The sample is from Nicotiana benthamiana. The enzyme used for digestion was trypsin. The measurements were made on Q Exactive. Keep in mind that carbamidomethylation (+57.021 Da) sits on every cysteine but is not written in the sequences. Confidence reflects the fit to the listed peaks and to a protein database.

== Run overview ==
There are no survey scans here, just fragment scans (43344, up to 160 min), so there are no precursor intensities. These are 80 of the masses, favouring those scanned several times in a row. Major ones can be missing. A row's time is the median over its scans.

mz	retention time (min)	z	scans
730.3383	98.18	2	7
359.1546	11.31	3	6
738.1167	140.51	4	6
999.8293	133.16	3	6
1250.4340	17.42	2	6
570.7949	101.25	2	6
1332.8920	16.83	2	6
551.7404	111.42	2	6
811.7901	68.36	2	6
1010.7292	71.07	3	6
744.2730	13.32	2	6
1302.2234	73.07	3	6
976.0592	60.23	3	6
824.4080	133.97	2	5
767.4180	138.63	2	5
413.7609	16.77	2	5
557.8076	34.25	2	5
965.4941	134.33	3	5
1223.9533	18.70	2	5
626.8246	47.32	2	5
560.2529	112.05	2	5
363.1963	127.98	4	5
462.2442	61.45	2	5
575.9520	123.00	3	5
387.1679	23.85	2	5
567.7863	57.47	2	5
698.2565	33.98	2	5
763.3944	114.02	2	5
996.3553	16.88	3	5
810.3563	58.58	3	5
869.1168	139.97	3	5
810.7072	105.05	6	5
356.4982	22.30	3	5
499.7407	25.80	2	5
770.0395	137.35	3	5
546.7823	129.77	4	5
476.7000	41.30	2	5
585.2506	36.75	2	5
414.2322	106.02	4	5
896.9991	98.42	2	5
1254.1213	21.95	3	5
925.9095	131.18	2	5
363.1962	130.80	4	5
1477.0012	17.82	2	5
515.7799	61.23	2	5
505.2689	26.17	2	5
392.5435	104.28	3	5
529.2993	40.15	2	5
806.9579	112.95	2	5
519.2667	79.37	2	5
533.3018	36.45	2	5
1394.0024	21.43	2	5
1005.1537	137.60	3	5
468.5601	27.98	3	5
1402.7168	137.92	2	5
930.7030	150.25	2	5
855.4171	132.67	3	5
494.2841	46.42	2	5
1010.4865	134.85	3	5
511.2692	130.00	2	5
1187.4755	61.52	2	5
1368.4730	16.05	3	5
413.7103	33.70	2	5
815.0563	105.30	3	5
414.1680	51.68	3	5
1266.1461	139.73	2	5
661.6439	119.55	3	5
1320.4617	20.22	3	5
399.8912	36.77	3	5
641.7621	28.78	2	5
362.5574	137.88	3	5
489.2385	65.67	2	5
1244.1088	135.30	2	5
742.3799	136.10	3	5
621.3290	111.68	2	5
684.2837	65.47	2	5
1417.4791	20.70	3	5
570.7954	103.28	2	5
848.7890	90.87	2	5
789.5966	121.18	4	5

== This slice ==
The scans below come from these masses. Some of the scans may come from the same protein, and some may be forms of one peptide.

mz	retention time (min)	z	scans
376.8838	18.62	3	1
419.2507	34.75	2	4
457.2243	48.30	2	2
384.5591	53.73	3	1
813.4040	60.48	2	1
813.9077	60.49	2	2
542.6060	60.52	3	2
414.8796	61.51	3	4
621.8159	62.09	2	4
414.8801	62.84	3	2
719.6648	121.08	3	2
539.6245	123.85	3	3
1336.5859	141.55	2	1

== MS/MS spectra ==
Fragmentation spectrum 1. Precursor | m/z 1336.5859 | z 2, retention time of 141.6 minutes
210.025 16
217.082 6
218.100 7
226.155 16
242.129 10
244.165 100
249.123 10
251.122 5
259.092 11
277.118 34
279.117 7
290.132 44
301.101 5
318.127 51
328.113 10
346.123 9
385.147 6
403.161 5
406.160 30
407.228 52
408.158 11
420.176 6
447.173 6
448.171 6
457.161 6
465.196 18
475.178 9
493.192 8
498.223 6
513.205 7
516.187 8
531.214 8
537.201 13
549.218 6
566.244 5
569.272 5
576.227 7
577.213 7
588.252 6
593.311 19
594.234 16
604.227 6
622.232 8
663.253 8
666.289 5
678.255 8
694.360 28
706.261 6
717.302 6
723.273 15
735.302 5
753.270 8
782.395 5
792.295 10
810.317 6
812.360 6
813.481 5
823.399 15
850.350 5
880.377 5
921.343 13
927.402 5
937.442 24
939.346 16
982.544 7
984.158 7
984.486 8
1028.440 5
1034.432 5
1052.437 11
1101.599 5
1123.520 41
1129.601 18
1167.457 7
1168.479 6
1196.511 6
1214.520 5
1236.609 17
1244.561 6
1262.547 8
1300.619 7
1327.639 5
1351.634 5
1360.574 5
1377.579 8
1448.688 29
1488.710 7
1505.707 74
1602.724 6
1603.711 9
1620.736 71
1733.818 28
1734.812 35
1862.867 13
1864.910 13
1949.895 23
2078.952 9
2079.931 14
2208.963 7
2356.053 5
Rank 1: WMFEESEIDGPDIWNETWYPK
Conf.: near certain, 99%
Ions assigned: int(ES) 217.082, y2-H2O 226.155, y2 244.165, int(FE-CO) 249.123, int(MF-CO) 251.122, int(EE) 259.092, int(FE) 277.118, int(MF) 279.117, a2 290.132, b2 318.127, int(EES-H2O) 328.113, int(EES) 346.123, int(FEE) 406.160, y3 407.228, int(MFE) 408.158, b3 465.196, int(FEES) 493.192, int(MFEE) 537.201, a4 566.244, b4-H2O 576.227, y4 593.311, b4 594.234, y5 694.360, b5 723.273, b6-H2O 792.295, b6 810.317, y6 823.399, b7-H2O 921.343, y7 937.442, b7 939.346, b8-H2O 1034.432, b8 1052.437, y8 1123.520, b9 1167.457, y9 1236.609, y10 1351.634, y11 1448.688, y12 1505.707, y13-H2O 1602.724, y13-NH3 1603.711, y13 1620.736, y14 1733.818, y14 isotope 1734.812, y15 1862.867, y16 1949.895, y17 2078.952

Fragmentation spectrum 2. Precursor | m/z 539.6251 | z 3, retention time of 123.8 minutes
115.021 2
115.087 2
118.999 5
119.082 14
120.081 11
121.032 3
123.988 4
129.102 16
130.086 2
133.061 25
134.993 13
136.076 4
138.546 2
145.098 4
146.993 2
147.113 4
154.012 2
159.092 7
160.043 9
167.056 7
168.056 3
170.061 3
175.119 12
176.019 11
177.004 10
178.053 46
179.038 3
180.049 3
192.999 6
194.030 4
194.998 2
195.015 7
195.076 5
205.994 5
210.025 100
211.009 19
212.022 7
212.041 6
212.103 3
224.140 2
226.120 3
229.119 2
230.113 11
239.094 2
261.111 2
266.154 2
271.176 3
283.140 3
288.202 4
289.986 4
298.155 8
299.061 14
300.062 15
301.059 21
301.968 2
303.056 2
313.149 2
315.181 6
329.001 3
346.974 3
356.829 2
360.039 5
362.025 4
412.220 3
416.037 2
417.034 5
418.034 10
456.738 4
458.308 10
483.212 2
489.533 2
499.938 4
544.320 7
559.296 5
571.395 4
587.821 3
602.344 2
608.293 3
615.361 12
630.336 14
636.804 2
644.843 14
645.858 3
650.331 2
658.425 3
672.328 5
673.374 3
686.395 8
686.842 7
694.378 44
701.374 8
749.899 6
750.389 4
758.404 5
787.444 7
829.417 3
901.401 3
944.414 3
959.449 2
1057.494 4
Rank 1: TQVNNRDMSIAVLR
Conf.: very likely, 95%
Ions assigned: y1 175.119, b2-H2O 212.103, b2 230.113, y2-NH3 271.176, y2 288.202, y4 458.308, y5 571.395, y10 2+ 587.821, y11 2+ 644.843, y6 658.425, y12 2+ 694.378, y13-NH3 2+ 749.899, y13 2+ 758.404

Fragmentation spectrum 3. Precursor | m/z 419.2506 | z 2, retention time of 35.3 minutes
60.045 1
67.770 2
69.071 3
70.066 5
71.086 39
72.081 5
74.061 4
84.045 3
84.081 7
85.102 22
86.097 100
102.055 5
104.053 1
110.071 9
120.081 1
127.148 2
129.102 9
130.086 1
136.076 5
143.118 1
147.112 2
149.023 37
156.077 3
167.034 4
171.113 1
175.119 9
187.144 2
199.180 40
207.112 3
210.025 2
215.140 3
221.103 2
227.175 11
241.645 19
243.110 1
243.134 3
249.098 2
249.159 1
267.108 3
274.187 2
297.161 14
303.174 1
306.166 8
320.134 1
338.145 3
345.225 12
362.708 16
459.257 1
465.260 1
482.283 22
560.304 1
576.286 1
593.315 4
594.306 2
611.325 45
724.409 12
Rank 1: IIEHAVR
Conf.: near certain, 99%
Ions assigned: imm. V 72.081, imm. E-H2O 84.045, imm. L/I 86.097, imm. E 102.055, imm. H 110.071, int(AV-CO) 143.118, int(AV) 171.113, y1 175.119, a2 199.180, int(IE-CO) 215.140, b2 227.175, y4 2+ 241.645, int(IE) 243.134, int(EH-H2O) 249.098, int(EH) 267.108, y2 274.187, y5-H2O 2+ 297.161, y5 2+ 306.166, int(EHA-H2O) 320.134, int(EHA) 338.145, y3 345.225, y6 2+ 362.708, y4-NH3 465.260, y4 482.283, y5-H2O 593.315, y5 611.325, y6 724.409

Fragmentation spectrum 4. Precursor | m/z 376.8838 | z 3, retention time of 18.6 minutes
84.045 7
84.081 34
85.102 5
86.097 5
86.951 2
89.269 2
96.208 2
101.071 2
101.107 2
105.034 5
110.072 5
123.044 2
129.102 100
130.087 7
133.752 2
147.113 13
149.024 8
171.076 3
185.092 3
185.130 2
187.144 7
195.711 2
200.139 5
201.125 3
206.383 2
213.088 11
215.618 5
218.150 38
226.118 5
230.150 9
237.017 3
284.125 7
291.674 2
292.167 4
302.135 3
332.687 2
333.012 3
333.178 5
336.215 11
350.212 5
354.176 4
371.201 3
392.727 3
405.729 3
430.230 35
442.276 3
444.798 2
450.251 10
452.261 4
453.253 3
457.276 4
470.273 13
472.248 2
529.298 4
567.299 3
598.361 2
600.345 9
Rank 1: TKAGNKVPDAK
Conf.: near certain, 99%
Ions assigned: imm. K-NH3 84.081, imm. K 101.107, y1-H2O 129.102, y1-NH3 130.087, y1 147.113, y2-H2O 200.139, y2-NH3 201.125, y4 2+ 215.618, y2 218.150, b2 230.150, int(PDA) 284.125, b6-H2O 2+ 291.674, b6-NH3 2+ 292.167, y3 333.178, b7 2+ 350.212, int(KAGN) 371.201, y8-H2O 2+ 405.729, y4 430.230, y9 2+ 450.251, b5 472.248, y5 529.298, b6 600.345

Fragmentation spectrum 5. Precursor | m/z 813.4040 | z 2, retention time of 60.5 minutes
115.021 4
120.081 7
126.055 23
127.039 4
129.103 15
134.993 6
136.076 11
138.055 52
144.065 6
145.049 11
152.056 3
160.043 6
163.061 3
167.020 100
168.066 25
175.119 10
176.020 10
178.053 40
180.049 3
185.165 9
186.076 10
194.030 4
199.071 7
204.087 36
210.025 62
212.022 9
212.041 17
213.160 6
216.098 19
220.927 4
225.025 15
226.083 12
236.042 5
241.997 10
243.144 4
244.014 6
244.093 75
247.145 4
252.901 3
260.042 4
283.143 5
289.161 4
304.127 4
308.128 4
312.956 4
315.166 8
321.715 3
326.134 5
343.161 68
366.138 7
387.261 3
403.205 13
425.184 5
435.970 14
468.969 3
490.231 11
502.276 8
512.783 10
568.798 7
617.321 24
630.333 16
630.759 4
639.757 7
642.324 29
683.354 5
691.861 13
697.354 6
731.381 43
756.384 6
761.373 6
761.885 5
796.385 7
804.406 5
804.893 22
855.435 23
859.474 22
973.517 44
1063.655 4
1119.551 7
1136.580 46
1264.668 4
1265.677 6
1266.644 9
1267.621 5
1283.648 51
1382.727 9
Rank 1: NEVFYNKTQVNNR
Conf.: near certain, 99%
Ions assigned: imm. F 120.081, imm. Y 136.076, y1 175.119, a2 216.098, b2-H2O 226.083, int(NK) 243.144, b2 244.093, int(VF) 247.145, y2 289.161, a3 315.166, b3-NH3 326.134, b3 343.161, y3 403.205, int(FYN) 425.184, b4 490.231, y4 502.276, y9 2+ 568.798, y5 630.333, y10 2+ 642.324, y11-NH3 2+ 683.354, y11 2+ 691.861, y6 731.381, y12 2+ 756.384, precursor-H2O 2+ 804.406, precursor-NH3 2+ 804.893, y7 859.474, y8 973.517, y9-NH3 1119.551, y9 1136.580, y10 1283.648, y11 1382.727

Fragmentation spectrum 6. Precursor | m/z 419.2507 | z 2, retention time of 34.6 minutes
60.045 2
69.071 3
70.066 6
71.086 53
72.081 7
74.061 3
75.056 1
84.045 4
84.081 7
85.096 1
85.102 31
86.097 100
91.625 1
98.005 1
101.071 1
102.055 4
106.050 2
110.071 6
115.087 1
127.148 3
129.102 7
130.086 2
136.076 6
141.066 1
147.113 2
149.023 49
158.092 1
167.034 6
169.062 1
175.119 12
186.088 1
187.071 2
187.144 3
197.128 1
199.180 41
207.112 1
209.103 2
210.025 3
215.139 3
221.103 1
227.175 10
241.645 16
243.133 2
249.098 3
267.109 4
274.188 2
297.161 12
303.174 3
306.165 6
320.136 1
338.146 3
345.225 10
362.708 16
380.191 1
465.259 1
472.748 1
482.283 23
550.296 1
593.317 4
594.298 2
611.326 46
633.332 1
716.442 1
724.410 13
Same precursor as scan 3. The peaks in common include that scan's y2, y3, y4, y4 2+, y5, y5 2+, y6 and y6 2+.
Rank 1: IIEHAVR
Conf.: near certain, 98%
Ions assigned: imm. V 72.081, imm. E-H2O 84.045, imm. L/I 86.097, imm. E 102.055, imm. H 110.071, y1-NH3 158.092, y1 175.119, a2 199.180, int(HA) 209.103, int(IE-CO) 215.139, b2 227.175, y4 2+ 241.645, int(IE) 243.133, int(EH-H2O) 249.098, int(EH) 267.109, y2 274.188, y5-H2O 2+ 297.161, y5 2+ 306.165, int(EHA-H2O) 320.136, int(EHA) 338.146, y3 345.225, y6 2+ 362.708, int(IEH) 380.191, y4-NH3 465.259, y4 482.283, y5-H2O 593.317, y5-NH3 594.298, y5 611.326, y6 724.410

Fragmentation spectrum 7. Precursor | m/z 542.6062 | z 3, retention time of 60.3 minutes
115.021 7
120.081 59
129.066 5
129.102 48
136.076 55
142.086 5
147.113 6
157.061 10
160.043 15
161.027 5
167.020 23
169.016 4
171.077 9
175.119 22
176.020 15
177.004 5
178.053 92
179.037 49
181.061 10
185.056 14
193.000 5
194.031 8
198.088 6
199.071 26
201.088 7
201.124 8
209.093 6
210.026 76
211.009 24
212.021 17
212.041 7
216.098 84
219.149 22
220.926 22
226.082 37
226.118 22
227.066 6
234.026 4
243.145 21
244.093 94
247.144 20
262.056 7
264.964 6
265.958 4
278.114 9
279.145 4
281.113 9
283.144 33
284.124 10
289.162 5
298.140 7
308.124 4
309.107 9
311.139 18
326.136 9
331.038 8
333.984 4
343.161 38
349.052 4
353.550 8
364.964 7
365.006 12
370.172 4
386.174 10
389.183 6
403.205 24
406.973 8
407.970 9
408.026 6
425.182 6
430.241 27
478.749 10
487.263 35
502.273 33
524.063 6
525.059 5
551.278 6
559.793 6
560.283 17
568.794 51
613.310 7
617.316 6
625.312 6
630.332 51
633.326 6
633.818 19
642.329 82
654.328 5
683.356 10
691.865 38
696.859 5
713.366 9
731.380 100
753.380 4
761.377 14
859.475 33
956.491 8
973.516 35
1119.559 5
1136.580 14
Same neutral mass as scan 5, at another charge and at about the same time. Shared peaks include that scan's y5, y6, y7, y8, y9, y9 2+, y10 2+ and y11 2+.
Rank 1: NEVFYNKTQVNNR
Conf.: near certain, 99%
Ions assigned: imm. F 120.081, imm. Y 136.076, y1 175.119, a2 216.098, int(VF-CO) 219.149, b2-H2O 226.082, b2-NH3 227.066, int(NK) 243.145, b2 244.093, int(VF) 247.144, int(YN) 278.114, int(FY-CO) 283.144, y2 289.162, int(FY) 311.139, b3-NH3 326.136, b3 343.161, y3 403.205, int(FYN) 425.182, y7 2+ 430.241, y8-NH3 2+ 478.749, y8 2+ 487.263, y4 502.273, y9-H2O 2+ 559.793, y9-NH3 2+ 560.283, y9 2+ 568.794, y5-NH3 613.310, y5 630.332, y10-H2O 2+ 633.326, y10-NH3 2+ 633.818, y10 2+ 642.329, y11-NH3 2+ 683.356, y11 2+ 691.865, y6-H2O 713.366, y6 731.380, y7 859.475, y8-NH3 956.491, y8 973.516, y9-NH3 1119.559, y9 1136.580

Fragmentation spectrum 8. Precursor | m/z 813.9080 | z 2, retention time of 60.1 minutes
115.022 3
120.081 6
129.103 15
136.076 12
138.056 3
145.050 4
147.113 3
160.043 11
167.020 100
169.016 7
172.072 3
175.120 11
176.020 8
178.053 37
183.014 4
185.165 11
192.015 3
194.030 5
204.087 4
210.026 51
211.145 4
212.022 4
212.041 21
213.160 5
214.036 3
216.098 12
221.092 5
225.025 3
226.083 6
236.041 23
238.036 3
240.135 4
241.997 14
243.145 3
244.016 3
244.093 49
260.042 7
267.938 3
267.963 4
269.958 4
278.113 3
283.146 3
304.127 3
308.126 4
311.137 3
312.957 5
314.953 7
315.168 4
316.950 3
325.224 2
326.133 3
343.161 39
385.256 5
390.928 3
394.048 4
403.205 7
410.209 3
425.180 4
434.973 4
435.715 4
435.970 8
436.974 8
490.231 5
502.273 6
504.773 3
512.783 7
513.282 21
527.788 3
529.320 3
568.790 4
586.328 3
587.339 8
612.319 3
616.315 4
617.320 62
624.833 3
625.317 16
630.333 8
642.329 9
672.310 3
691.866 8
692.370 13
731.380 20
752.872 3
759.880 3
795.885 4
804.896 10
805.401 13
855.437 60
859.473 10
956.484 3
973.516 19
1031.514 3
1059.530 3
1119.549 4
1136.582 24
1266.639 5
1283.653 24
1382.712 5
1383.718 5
Rank 1: NEVFYNKTQVNNR selected as M+1
Conf.: near certain, 99%
Ions assigned: imm. F 120.081, imm. Y 136.076, y1 175.120, a2 216.098, b2-H2O 226.083, b2 244.093, a3 315.168, b3-NH3 326.133, b3 343.161, y3 403.205, int(VFY) 410.209, int(FYN) 425.180, b4 490.231, y4 502.273, y9 2+ 568.790, y5 630.333, y10 2+ 642.329, y11 2+ 691.866, y11 2+ isotope 692.370, y6 731.380, precursor-NH3 2+ 804.896, precursor-NH3 2+ isotope 805.401, y7 859.473, y8-NH3 956.484, y8 973.516, y9-NH3 1119.549, y9 1136.582, y10-NH3 1266.639, y10 1283.653, y11 1382.712, y11 isotope 1383.718

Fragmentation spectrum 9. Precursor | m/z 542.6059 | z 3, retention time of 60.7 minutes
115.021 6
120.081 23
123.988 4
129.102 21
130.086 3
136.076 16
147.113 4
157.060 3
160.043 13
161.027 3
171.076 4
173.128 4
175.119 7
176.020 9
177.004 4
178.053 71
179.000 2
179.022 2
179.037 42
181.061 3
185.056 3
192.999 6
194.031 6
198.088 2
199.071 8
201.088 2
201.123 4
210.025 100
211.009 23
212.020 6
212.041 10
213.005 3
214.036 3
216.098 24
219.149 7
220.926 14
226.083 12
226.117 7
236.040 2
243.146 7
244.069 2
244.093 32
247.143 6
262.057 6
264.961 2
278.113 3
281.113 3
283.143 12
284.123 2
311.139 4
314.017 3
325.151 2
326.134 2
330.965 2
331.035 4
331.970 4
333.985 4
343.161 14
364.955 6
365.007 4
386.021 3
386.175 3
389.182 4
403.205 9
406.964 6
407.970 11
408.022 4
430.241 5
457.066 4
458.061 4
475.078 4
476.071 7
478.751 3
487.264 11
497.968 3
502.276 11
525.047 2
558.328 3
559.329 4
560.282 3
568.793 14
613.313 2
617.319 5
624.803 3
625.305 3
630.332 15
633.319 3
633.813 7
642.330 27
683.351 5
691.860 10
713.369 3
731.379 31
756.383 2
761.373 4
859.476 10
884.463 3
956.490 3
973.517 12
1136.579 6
Same precursor as scan 7 and at about the same time. Recurring here: scan 7's y7, y7 2+, y8, y8 2+, y9, y9 2+, y10 2+ and y11 2+.
Rank 1: NEVFYNKTQVNNR
Conf.: near certain, 99%
Ions assigned: imm. F 120.081, imm. Y 136.076, y1 175.119, a2 216.098, b2-H2O 226.083, b2 244.093, b3-H2O 325.151, b3-NH3 326.134, b3 343.161, y3-NH3 386.175, y3 403.205, y7 2+ 430.241, y8-NH3 2+ 478.751, y8 2+ 487.264, y4 502.276, y9-NH3 2+ 560.282, y9 2+ 568.793, y5 630.332, y10-H2O 2+ 633.319, y10-NH3 2+ 633.813, y10 2+ 642.330, y11-NH3 2+ 683.351, y11 2+ 691.860, y6-H2O 713.369, y6 731.379, y12 2+ 756.383, y7 859.476, y8-NH3 956.490, y8 973.517, y9 1136.579

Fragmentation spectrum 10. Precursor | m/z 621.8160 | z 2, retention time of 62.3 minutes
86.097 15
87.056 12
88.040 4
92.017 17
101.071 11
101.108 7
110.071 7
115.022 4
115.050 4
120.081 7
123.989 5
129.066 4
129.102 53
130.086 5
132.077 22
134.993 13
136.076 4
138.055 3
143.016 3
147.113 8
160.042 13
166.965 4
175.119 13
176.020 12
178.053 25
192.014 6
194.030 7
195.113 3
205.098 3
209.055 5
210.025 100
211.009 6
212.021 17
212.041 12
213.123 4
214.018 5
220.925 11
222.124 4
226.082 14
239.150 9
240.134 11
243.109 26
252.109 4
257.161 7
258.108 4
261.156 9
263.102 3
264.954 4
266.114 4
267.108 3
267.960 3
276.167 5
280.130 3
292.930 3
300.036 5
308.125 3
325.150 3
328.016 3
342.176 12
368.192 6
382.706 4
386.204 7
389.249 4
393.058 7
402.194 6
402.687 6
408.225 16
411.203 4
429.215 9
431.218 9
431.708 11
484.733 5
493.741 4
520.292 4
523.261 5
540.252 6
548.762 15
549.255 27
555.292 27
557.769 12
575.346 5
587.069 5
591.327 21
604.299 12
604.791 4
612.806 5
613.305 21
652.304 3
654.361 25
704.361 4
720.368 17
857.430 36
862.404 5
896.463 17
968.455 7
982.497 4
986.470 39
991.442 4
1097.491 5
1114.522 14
Rank 1: KQEHEAMLTR
Conf.: near certain, 99%
Ions assigned: imm. L/I 86.097, imm. Q 101.071, a1 101.108, imm. H 110.071, y1 175.119, b2-H2O 239.150, b2-NH3 240.134, b2 257.161, y2 276.167, b3-H2O 368.192, b3 386.204, y3 389.249, y7 2+ 429.215, y8-H2O 2+ 484.733, y8 2+ 493.741, y4 520.292, b4 523.261, y9-H2O 2+ 548.762, y9-NH3 2+ 549.255, y9 2+ 557.769, y5 591.327, precursor-H2O 2+ 612.806, precursor-NH3 2+ 613.305, b5 652.304, y6 720.368, y7 857.430, y8-H2O 968.455, y8 986.470, y9-NH3 1097.491, y9 1114.522

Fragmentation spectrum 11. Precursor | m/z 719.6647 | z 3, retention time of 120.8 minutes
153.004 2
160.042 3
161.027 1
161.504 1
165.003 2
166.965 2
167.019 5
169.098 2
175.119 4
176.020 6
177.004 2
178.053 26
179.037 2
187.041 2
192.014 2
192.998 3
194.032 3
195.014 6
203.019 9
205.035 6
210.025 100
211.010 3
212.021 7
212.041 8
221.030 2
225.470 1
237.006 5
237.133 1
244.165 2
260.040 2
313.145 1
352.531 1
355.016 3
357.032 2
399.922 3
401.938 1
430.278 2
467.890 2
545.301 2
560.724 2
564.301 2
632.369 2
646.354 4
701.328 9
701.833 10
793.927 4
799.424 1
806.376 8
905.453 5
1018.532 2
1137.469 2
Rank 1: FKSDEGDCPTLVCTDLAAR selected as M+2
Conf.: very likely, 90%
Ions assigned: y1 175.119, y4 430.278, y5 545.301, b10-NH3 2+ 560.724, y6 646.354, y7 806.376, y8 905.453, y9 1018.532, b10 1137.469

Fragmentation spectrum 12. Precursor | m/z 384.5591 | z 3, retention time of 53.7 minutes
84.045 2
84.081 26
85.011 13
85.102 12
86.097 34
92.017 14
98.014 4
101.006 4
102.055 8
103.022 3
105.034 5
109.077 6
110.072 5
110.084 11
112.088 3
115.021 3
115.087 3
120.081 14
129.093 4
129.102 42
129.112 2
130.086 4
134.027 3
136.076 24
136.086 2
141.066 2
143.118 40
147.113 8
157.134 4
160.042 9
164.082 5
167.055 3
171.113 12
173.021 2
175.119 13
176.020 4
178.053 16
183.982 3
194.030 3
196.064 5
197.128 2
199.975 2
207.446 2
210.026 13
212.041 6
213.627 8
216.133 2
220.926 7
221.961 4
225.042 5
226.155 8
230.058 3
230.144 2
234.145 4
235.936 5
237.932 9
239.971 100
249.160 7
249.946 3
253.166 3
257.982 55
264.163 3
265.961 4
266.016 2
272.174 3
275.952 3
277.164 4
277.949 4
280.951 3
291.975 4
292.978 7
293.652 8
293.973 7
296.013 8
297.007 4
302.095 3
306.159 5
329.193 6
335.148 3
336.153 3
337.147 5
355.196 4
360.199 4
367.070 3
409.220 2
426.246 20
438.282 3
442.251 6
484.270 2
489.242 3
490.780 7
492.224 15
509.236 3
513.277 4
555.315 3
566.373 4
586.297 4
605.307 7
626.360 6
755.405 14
Rank 1: AVPKELSPGPR selected as M+1
Conf.: near certain, 99%
Ions assigned: imm. E-H2O 84.045, imm. K-NH3 84.081, imm. L/I 86.097, imm. E 102.055, imm. R-NH3 112.088, imm. R 129.112, a2 143.118, b2 171.113, y1 175.119, y4 2+ 213.627, y2 272.174, y3 329.193, int(PKE) 355.196, y4-NH3 409.220, y4 426.246, y8 2+ 442.251, y9 2+ 490.780, y5 513.277, int(PKELS) 555.315, y6 626.360, y7 755.405

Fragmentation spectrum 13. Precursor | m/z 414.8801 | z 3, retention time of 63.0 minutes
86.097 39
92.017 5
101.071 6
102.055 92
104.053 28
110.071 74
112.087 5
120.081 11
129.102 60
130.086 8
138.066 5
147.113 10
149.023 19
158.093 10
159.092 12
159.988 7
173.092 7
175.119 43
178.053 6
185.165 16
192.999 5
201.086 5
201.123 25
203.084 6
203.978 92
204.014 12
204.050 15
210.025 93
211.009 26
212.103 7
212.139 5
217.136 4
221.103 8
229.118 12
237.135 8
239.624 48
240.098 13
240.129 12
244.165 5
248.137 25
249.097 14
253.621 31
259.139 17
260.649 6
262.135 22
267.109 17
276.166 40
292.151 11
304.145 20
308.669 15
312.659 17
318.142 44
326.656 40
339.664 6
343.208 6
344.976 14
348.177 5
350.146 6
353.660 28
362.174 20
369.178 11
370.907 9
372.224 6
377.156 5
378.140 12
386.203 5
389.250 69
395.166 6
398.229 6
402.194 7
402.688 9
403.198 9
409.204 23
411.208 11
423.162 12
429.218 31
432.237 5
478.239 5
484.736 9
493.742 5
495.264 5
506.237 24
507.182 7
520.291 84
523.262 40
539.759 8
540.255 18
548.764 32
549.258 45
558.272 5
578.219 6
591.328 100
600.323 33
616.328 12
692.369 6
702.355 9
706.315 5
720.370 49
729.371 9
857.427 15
Same neutral mass as scan 10, at another charge. Recurring here: that scan's y2, y3, y4, y5, y6, y7, y7 2+ and y8 2+.
Rank 1: KQEHEAMLTR
Conf.: near certain, 99%
Ions assigned: imm. L/I 86.097, imm. Q 101.071, imm. E 102.055, imm. M 104.053, imm. H 110.071, imm. R-NH3 112.087, b2-H2O 2+ 120.081, y1-NH3 158.093, int(EA-CO) 173.092, y1 175.119, int(EA) 201.086, int(AM) 203.084, int(EH-H2O) 249.097, b4-NH3 2+ 253.621, y2-NH3 259.139, y4 2+ 260.649, b4 2+ 262.135, int(EH) 267.109, y2 276.166, b5-NH3 2+ 318.142, b5 2+ 326.656, b6-NH3 2+ 353.660, b6 2+ 362.174, b3-NH3 369.178, y3-NH3 372.224, int(QEH-H2O) 377.156, b3 386.203, y3 389.250, int(QEH) 395.166, precursor-NH3 3+ 409.204, y7 2+ 429.218, y8-H2O 2+ 484.736, y8 2+ 493.742, a4 495.264, b4-NH3 506.237, y4 520.291, b4 523.262, y9-H2O 2+ 548.764, y9-NH3 2+ 549.258, y5 591.328, y6-H2O 702.355, b6-NH3 706.315, y6 720.370, y7 857.427

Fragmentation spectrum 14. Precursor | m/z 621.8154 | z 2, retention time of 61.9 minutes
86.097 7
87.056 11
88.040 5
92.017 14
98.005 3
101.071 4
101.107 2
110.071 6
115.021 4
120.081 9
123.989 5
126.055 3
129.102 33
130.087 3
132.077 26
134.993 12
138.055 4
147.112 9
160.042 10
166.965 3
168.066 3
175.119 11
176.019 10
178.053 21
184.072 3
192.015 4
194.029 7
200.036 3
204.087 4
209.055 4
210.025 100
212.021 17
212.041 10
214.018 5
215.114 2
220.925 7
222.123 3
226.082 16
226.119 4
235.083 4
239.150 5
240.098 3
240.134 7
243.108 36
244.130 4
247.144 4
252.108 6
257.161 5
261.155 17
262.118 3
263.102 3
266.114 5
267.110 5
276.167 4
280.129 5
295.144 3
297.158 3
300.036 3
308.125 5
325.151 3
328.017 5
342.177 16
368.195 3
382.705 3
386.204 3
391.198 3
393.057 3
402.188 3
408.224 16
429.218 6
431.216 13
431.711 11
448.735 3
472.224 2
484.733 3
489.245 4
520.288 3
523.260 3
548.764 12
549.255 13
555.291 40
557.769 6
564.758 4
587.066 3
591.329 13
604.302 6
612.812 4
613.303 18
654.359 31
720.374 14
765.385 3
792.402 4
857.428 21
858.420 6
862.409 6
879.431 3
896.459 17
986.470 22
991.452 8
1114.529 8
The same precursor as scan 10 and at about the same time. The peaks in common include that scan's y4, y5, y6, y7, y7 2+, y8, y9 and y9 2+.
Rank 1: KQEHEAMLTR
Conf.: near certain, 99%
Ions assigned: imm. L/I 86.097, imm. Q 101.071, a1 101.107, imm. H 110.071, y1 175.119, b2-H2O 239.150, b2-NH3 240.134, b2 257.161, y2 276.167, b3-H2O 368.195, b3 386.204, y7 2+ 429.218, y8-H2O 2+ 484.733, y4 520.288, b4 523.260, y9-H2O 2+ 548.764, y9-NH3 2+ 549.255, y9 2+ 557.769, y5 591.329, precursor-H2O 2+ 612.812, precursor-NH3 2+ 613.303, y6 720.374, y7 857.428, y8 986.470, y9 1114.529

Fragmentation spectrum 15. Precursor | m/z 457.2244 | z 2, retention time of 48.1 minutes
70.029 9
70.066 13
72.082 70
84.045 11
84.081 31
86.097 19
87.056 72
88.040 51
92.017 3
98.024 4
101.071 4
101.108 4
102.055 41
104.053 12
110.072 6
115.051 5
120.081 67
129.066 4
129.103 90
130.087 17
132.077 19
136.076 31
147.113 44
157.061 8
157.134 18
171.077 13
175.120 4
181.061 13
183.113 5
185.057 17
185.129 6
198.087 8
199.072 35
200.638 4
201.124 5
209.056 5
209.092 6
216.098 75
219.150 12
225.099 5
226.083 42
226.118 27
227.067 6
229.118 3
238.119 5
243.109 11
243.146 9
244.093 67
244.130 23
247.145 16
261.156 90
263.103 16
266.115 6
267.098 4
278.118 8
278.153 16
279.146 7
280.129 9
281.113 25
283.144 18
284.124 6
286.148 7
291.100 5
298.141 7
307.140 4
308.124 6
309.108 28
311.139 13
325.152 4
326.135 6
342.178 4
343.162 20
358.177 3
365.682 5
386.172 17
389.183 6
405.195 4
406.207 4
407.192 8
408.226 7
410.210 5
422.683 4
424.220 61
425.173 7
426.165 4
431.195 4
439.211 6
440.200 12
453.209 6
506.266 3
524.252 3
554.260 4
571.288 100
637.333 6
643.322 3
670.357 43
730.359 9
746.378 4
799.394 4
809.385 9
Relative to scan 5, this peptide measures about 712.36 Da lighter. The peaks in common include scan 5's b2 and b3. Moved by the same mass, divided by the ion's charge: that scan's y7 to 147.113 (y1 here), y8 to 261.156 (y2 here), y9 to 424.220 (y3 here), y10 to 571.288 (y4 here), y10 2+ to 286.148 (y4 2+ here).
Rank 1: NEVFYNK
Conf.: near certain, 99%
Ions assigned: imm. V 72.082, imm. E-H2O 84.045, imm. K-NH3 84.081, a1 87.056, imm. K 101.108, imm. E 102.055, imm. F 120.081, y1-H2O 129.103, y1-NH3 130.087, imm. Y 136.076, y1 147.113, int(EV-CO) 201.124, a2 216.098, int(VF-CO) 219.150, b2-H2O 226.083, b2-NH3 227.067, int(EV) 229.118, y2-H2O 243.146, b2 244.093, y2-NH3 244.130, int(VF) 247.145, y2 261.156, int(FY-CO) 283.144, y4 2+ 286.148, int(FY) 311.139, b3-H2O 325.152, b3-NH3 326.135, b3 343.162, y3-H2O 406.207, y3-NH3 407.192, int(VFY) 410.210, y3 424.220, int(VFYN) 524.252, y4-NH3 554.260, y4 571.288, y5 670.357, y6 799.394

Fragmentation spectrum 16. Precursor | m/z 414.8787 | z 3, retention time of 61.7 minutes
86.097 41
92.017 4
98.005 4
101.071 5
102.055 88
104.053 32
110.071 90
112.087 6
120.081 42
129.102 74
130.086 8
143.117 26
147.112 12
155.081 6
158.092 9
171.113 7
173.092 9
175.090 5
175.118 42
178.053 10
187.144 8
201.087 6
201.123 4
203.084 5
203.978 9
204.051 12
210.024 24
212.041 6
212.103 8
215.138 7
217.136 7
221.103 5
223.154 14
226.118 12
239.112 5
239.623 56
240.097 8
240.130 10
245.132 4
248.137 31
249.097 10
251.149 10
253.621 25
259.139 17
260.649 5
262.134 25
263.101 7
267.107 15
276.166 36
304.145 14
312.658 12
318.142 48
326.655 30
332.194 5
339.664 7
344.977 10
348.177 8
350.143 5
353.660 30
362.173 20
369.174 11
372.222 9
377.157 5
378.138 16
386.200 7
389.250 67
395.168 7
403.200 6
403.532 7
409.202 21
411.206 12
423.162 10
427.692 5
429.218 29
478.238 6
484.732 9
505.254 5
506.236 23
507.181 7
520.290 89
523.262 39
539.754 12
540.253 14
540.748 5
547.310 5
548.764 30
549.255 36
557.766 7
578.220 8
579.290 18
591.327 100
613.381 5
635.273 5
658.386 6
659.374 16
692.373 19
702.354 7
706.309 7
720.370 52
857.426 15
Same neutral mass as scan 14, in a different charge state and at about the same time. Recurring here: scan 14's y1, y2, y4, y5, y6, y7, y7 2+ and y9 2+.
Rank 1: KQEHEAMLTR
Conf.: near certain, 99%
Ions assigned: imm. L/I 86.097, imm. Q 101.071, imm. E 102.055, imm. M 104.053, imm. H 110.071, imm. R-NH3 112.087, b2-H2O 2+ 120.081, y1-NH3 158.092, int(EA-CO) 173.092, int(AM-CO) 175.090, y1 175.118, int(LT-CO) 187.144, int(EA) 201.087, int(AM) 203.084, int(LT) 215.138, int(ML-CO) 217.136, int(EH-CO) 239.112, b2-NH3 240.130, int(ML) 245.132, int(EH-H2O) 249.097, b4-NH3 2+ 253.621, y2-NH3 259.139, y4 2+ 260.649, b4 2+ 262.134, int(EH) 267.107, y2 276.166, b5-NH3 2+ 318.142, b5 2+ 326.655, b6-NH3 2+ 353.660, b6 2+ 362.173, b3-NH3 369.174, y3-NH3 372.222, int(QEH-H2O) 377.157, b3 386.200, y3 389.250, int(QEH) 395.168, precursor-NH3 3+ 409.202, b7 2+ 427.692, y7 2+ 429.218, y8-H2O 2+ 484.732, b4-H2O 505.254, b4-NH3 506.236, y4 520.290, b4 523.262, y9-H2O 2+ 548.764, y9-NH3 2+ 549.255, y9 2+ 557.766, y5 591.327, b5-NH3 635.273, y6-H2O 702.354, b6-NH3 706.309, y6 720.370, y7 857.426

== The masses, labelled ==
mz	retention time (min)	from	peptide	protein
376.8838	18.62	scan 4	TKAGNKVPDAK	tRNA (guanine(26)-N(2))-dimethyltransferase (A0A1U7V205)
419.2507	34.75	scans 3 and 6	IIEHAVR	Large ribosomal subunit protein uL13c (A0A1U7X9B9)
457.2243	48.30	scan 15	NEVFYNK	tRNA (guanine(26)-N(2))-dimethyltransferase (A0A1U7V205)
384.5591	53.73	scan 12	AVPKELSPGPR selected as M+1	Heterogeneous nuclear ribonucleoprotein 1-like (A0A1U7XWC4)
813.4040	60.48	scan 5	NEVFYNKTQVNNR	tRNA (guanine(26)-N(2))-dimethyltransferase (A0A1U7V205)
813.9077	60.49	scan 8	NEVFYNKTQVNNR selected as M+1	tRNA (guanine(26)-N(2))-dimethyltransferase (A0A1U7V205)
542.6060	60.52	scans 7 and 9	NEVFYNKTQVNNR	tRNA (guanine(26)-N(2))-dimethyltransferase (A0A1U7V205)
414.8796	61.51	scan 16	KQEHEAMLTR	tRNA (guanine(26)-N(2))-dimethyltransferase (A0A1U7V205)
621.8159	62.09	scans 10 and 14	KQEHEAMLTR	tRNA (guanine(26)-N(2))-dimethyltransferase (A0A1U7V205)
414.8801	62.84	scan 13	KQEHEAMLTR	tRNA (guanine(26)-N(2))-dimethyltransferase (A0A1U7V205)
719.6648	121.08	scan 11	FKSDEGDCPTLVCTDLAAR selected as M+2	DEAD-box ATP-dependent RNA helicase 39 (A0A1U7YPN9)
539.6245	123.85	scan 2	TQVNNRDMSIAVLR	a variant or close relative of tRNA (guanine(26)-N(2))-dimethyltransferase (A0A1U7V205)
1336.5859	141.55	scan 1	WMFEESEIDGPDIWNETWYPK	Large ribosomal subunit protein uL13c (A0A1U7X9B9)

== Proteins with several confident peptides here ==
- Scans 1, 3 and 6: 2 peptides of Large ribosomal subunit protein uL13c (LOC104234394, A0A1U7X9B9, Nicotiana sylvestris). These scans cover residues 74-94 and 190-196 of its 241 residues.
- Scans 2, 4, 5, 7, 8, 9, 10, 13, 14, 15 and 16: 5 peptides of tRNA (guanine(26)-N(2))-dimethyltransferase (LOC104214318, A0A1U7V205, Nicotiana sylvestris) or of its close relatives.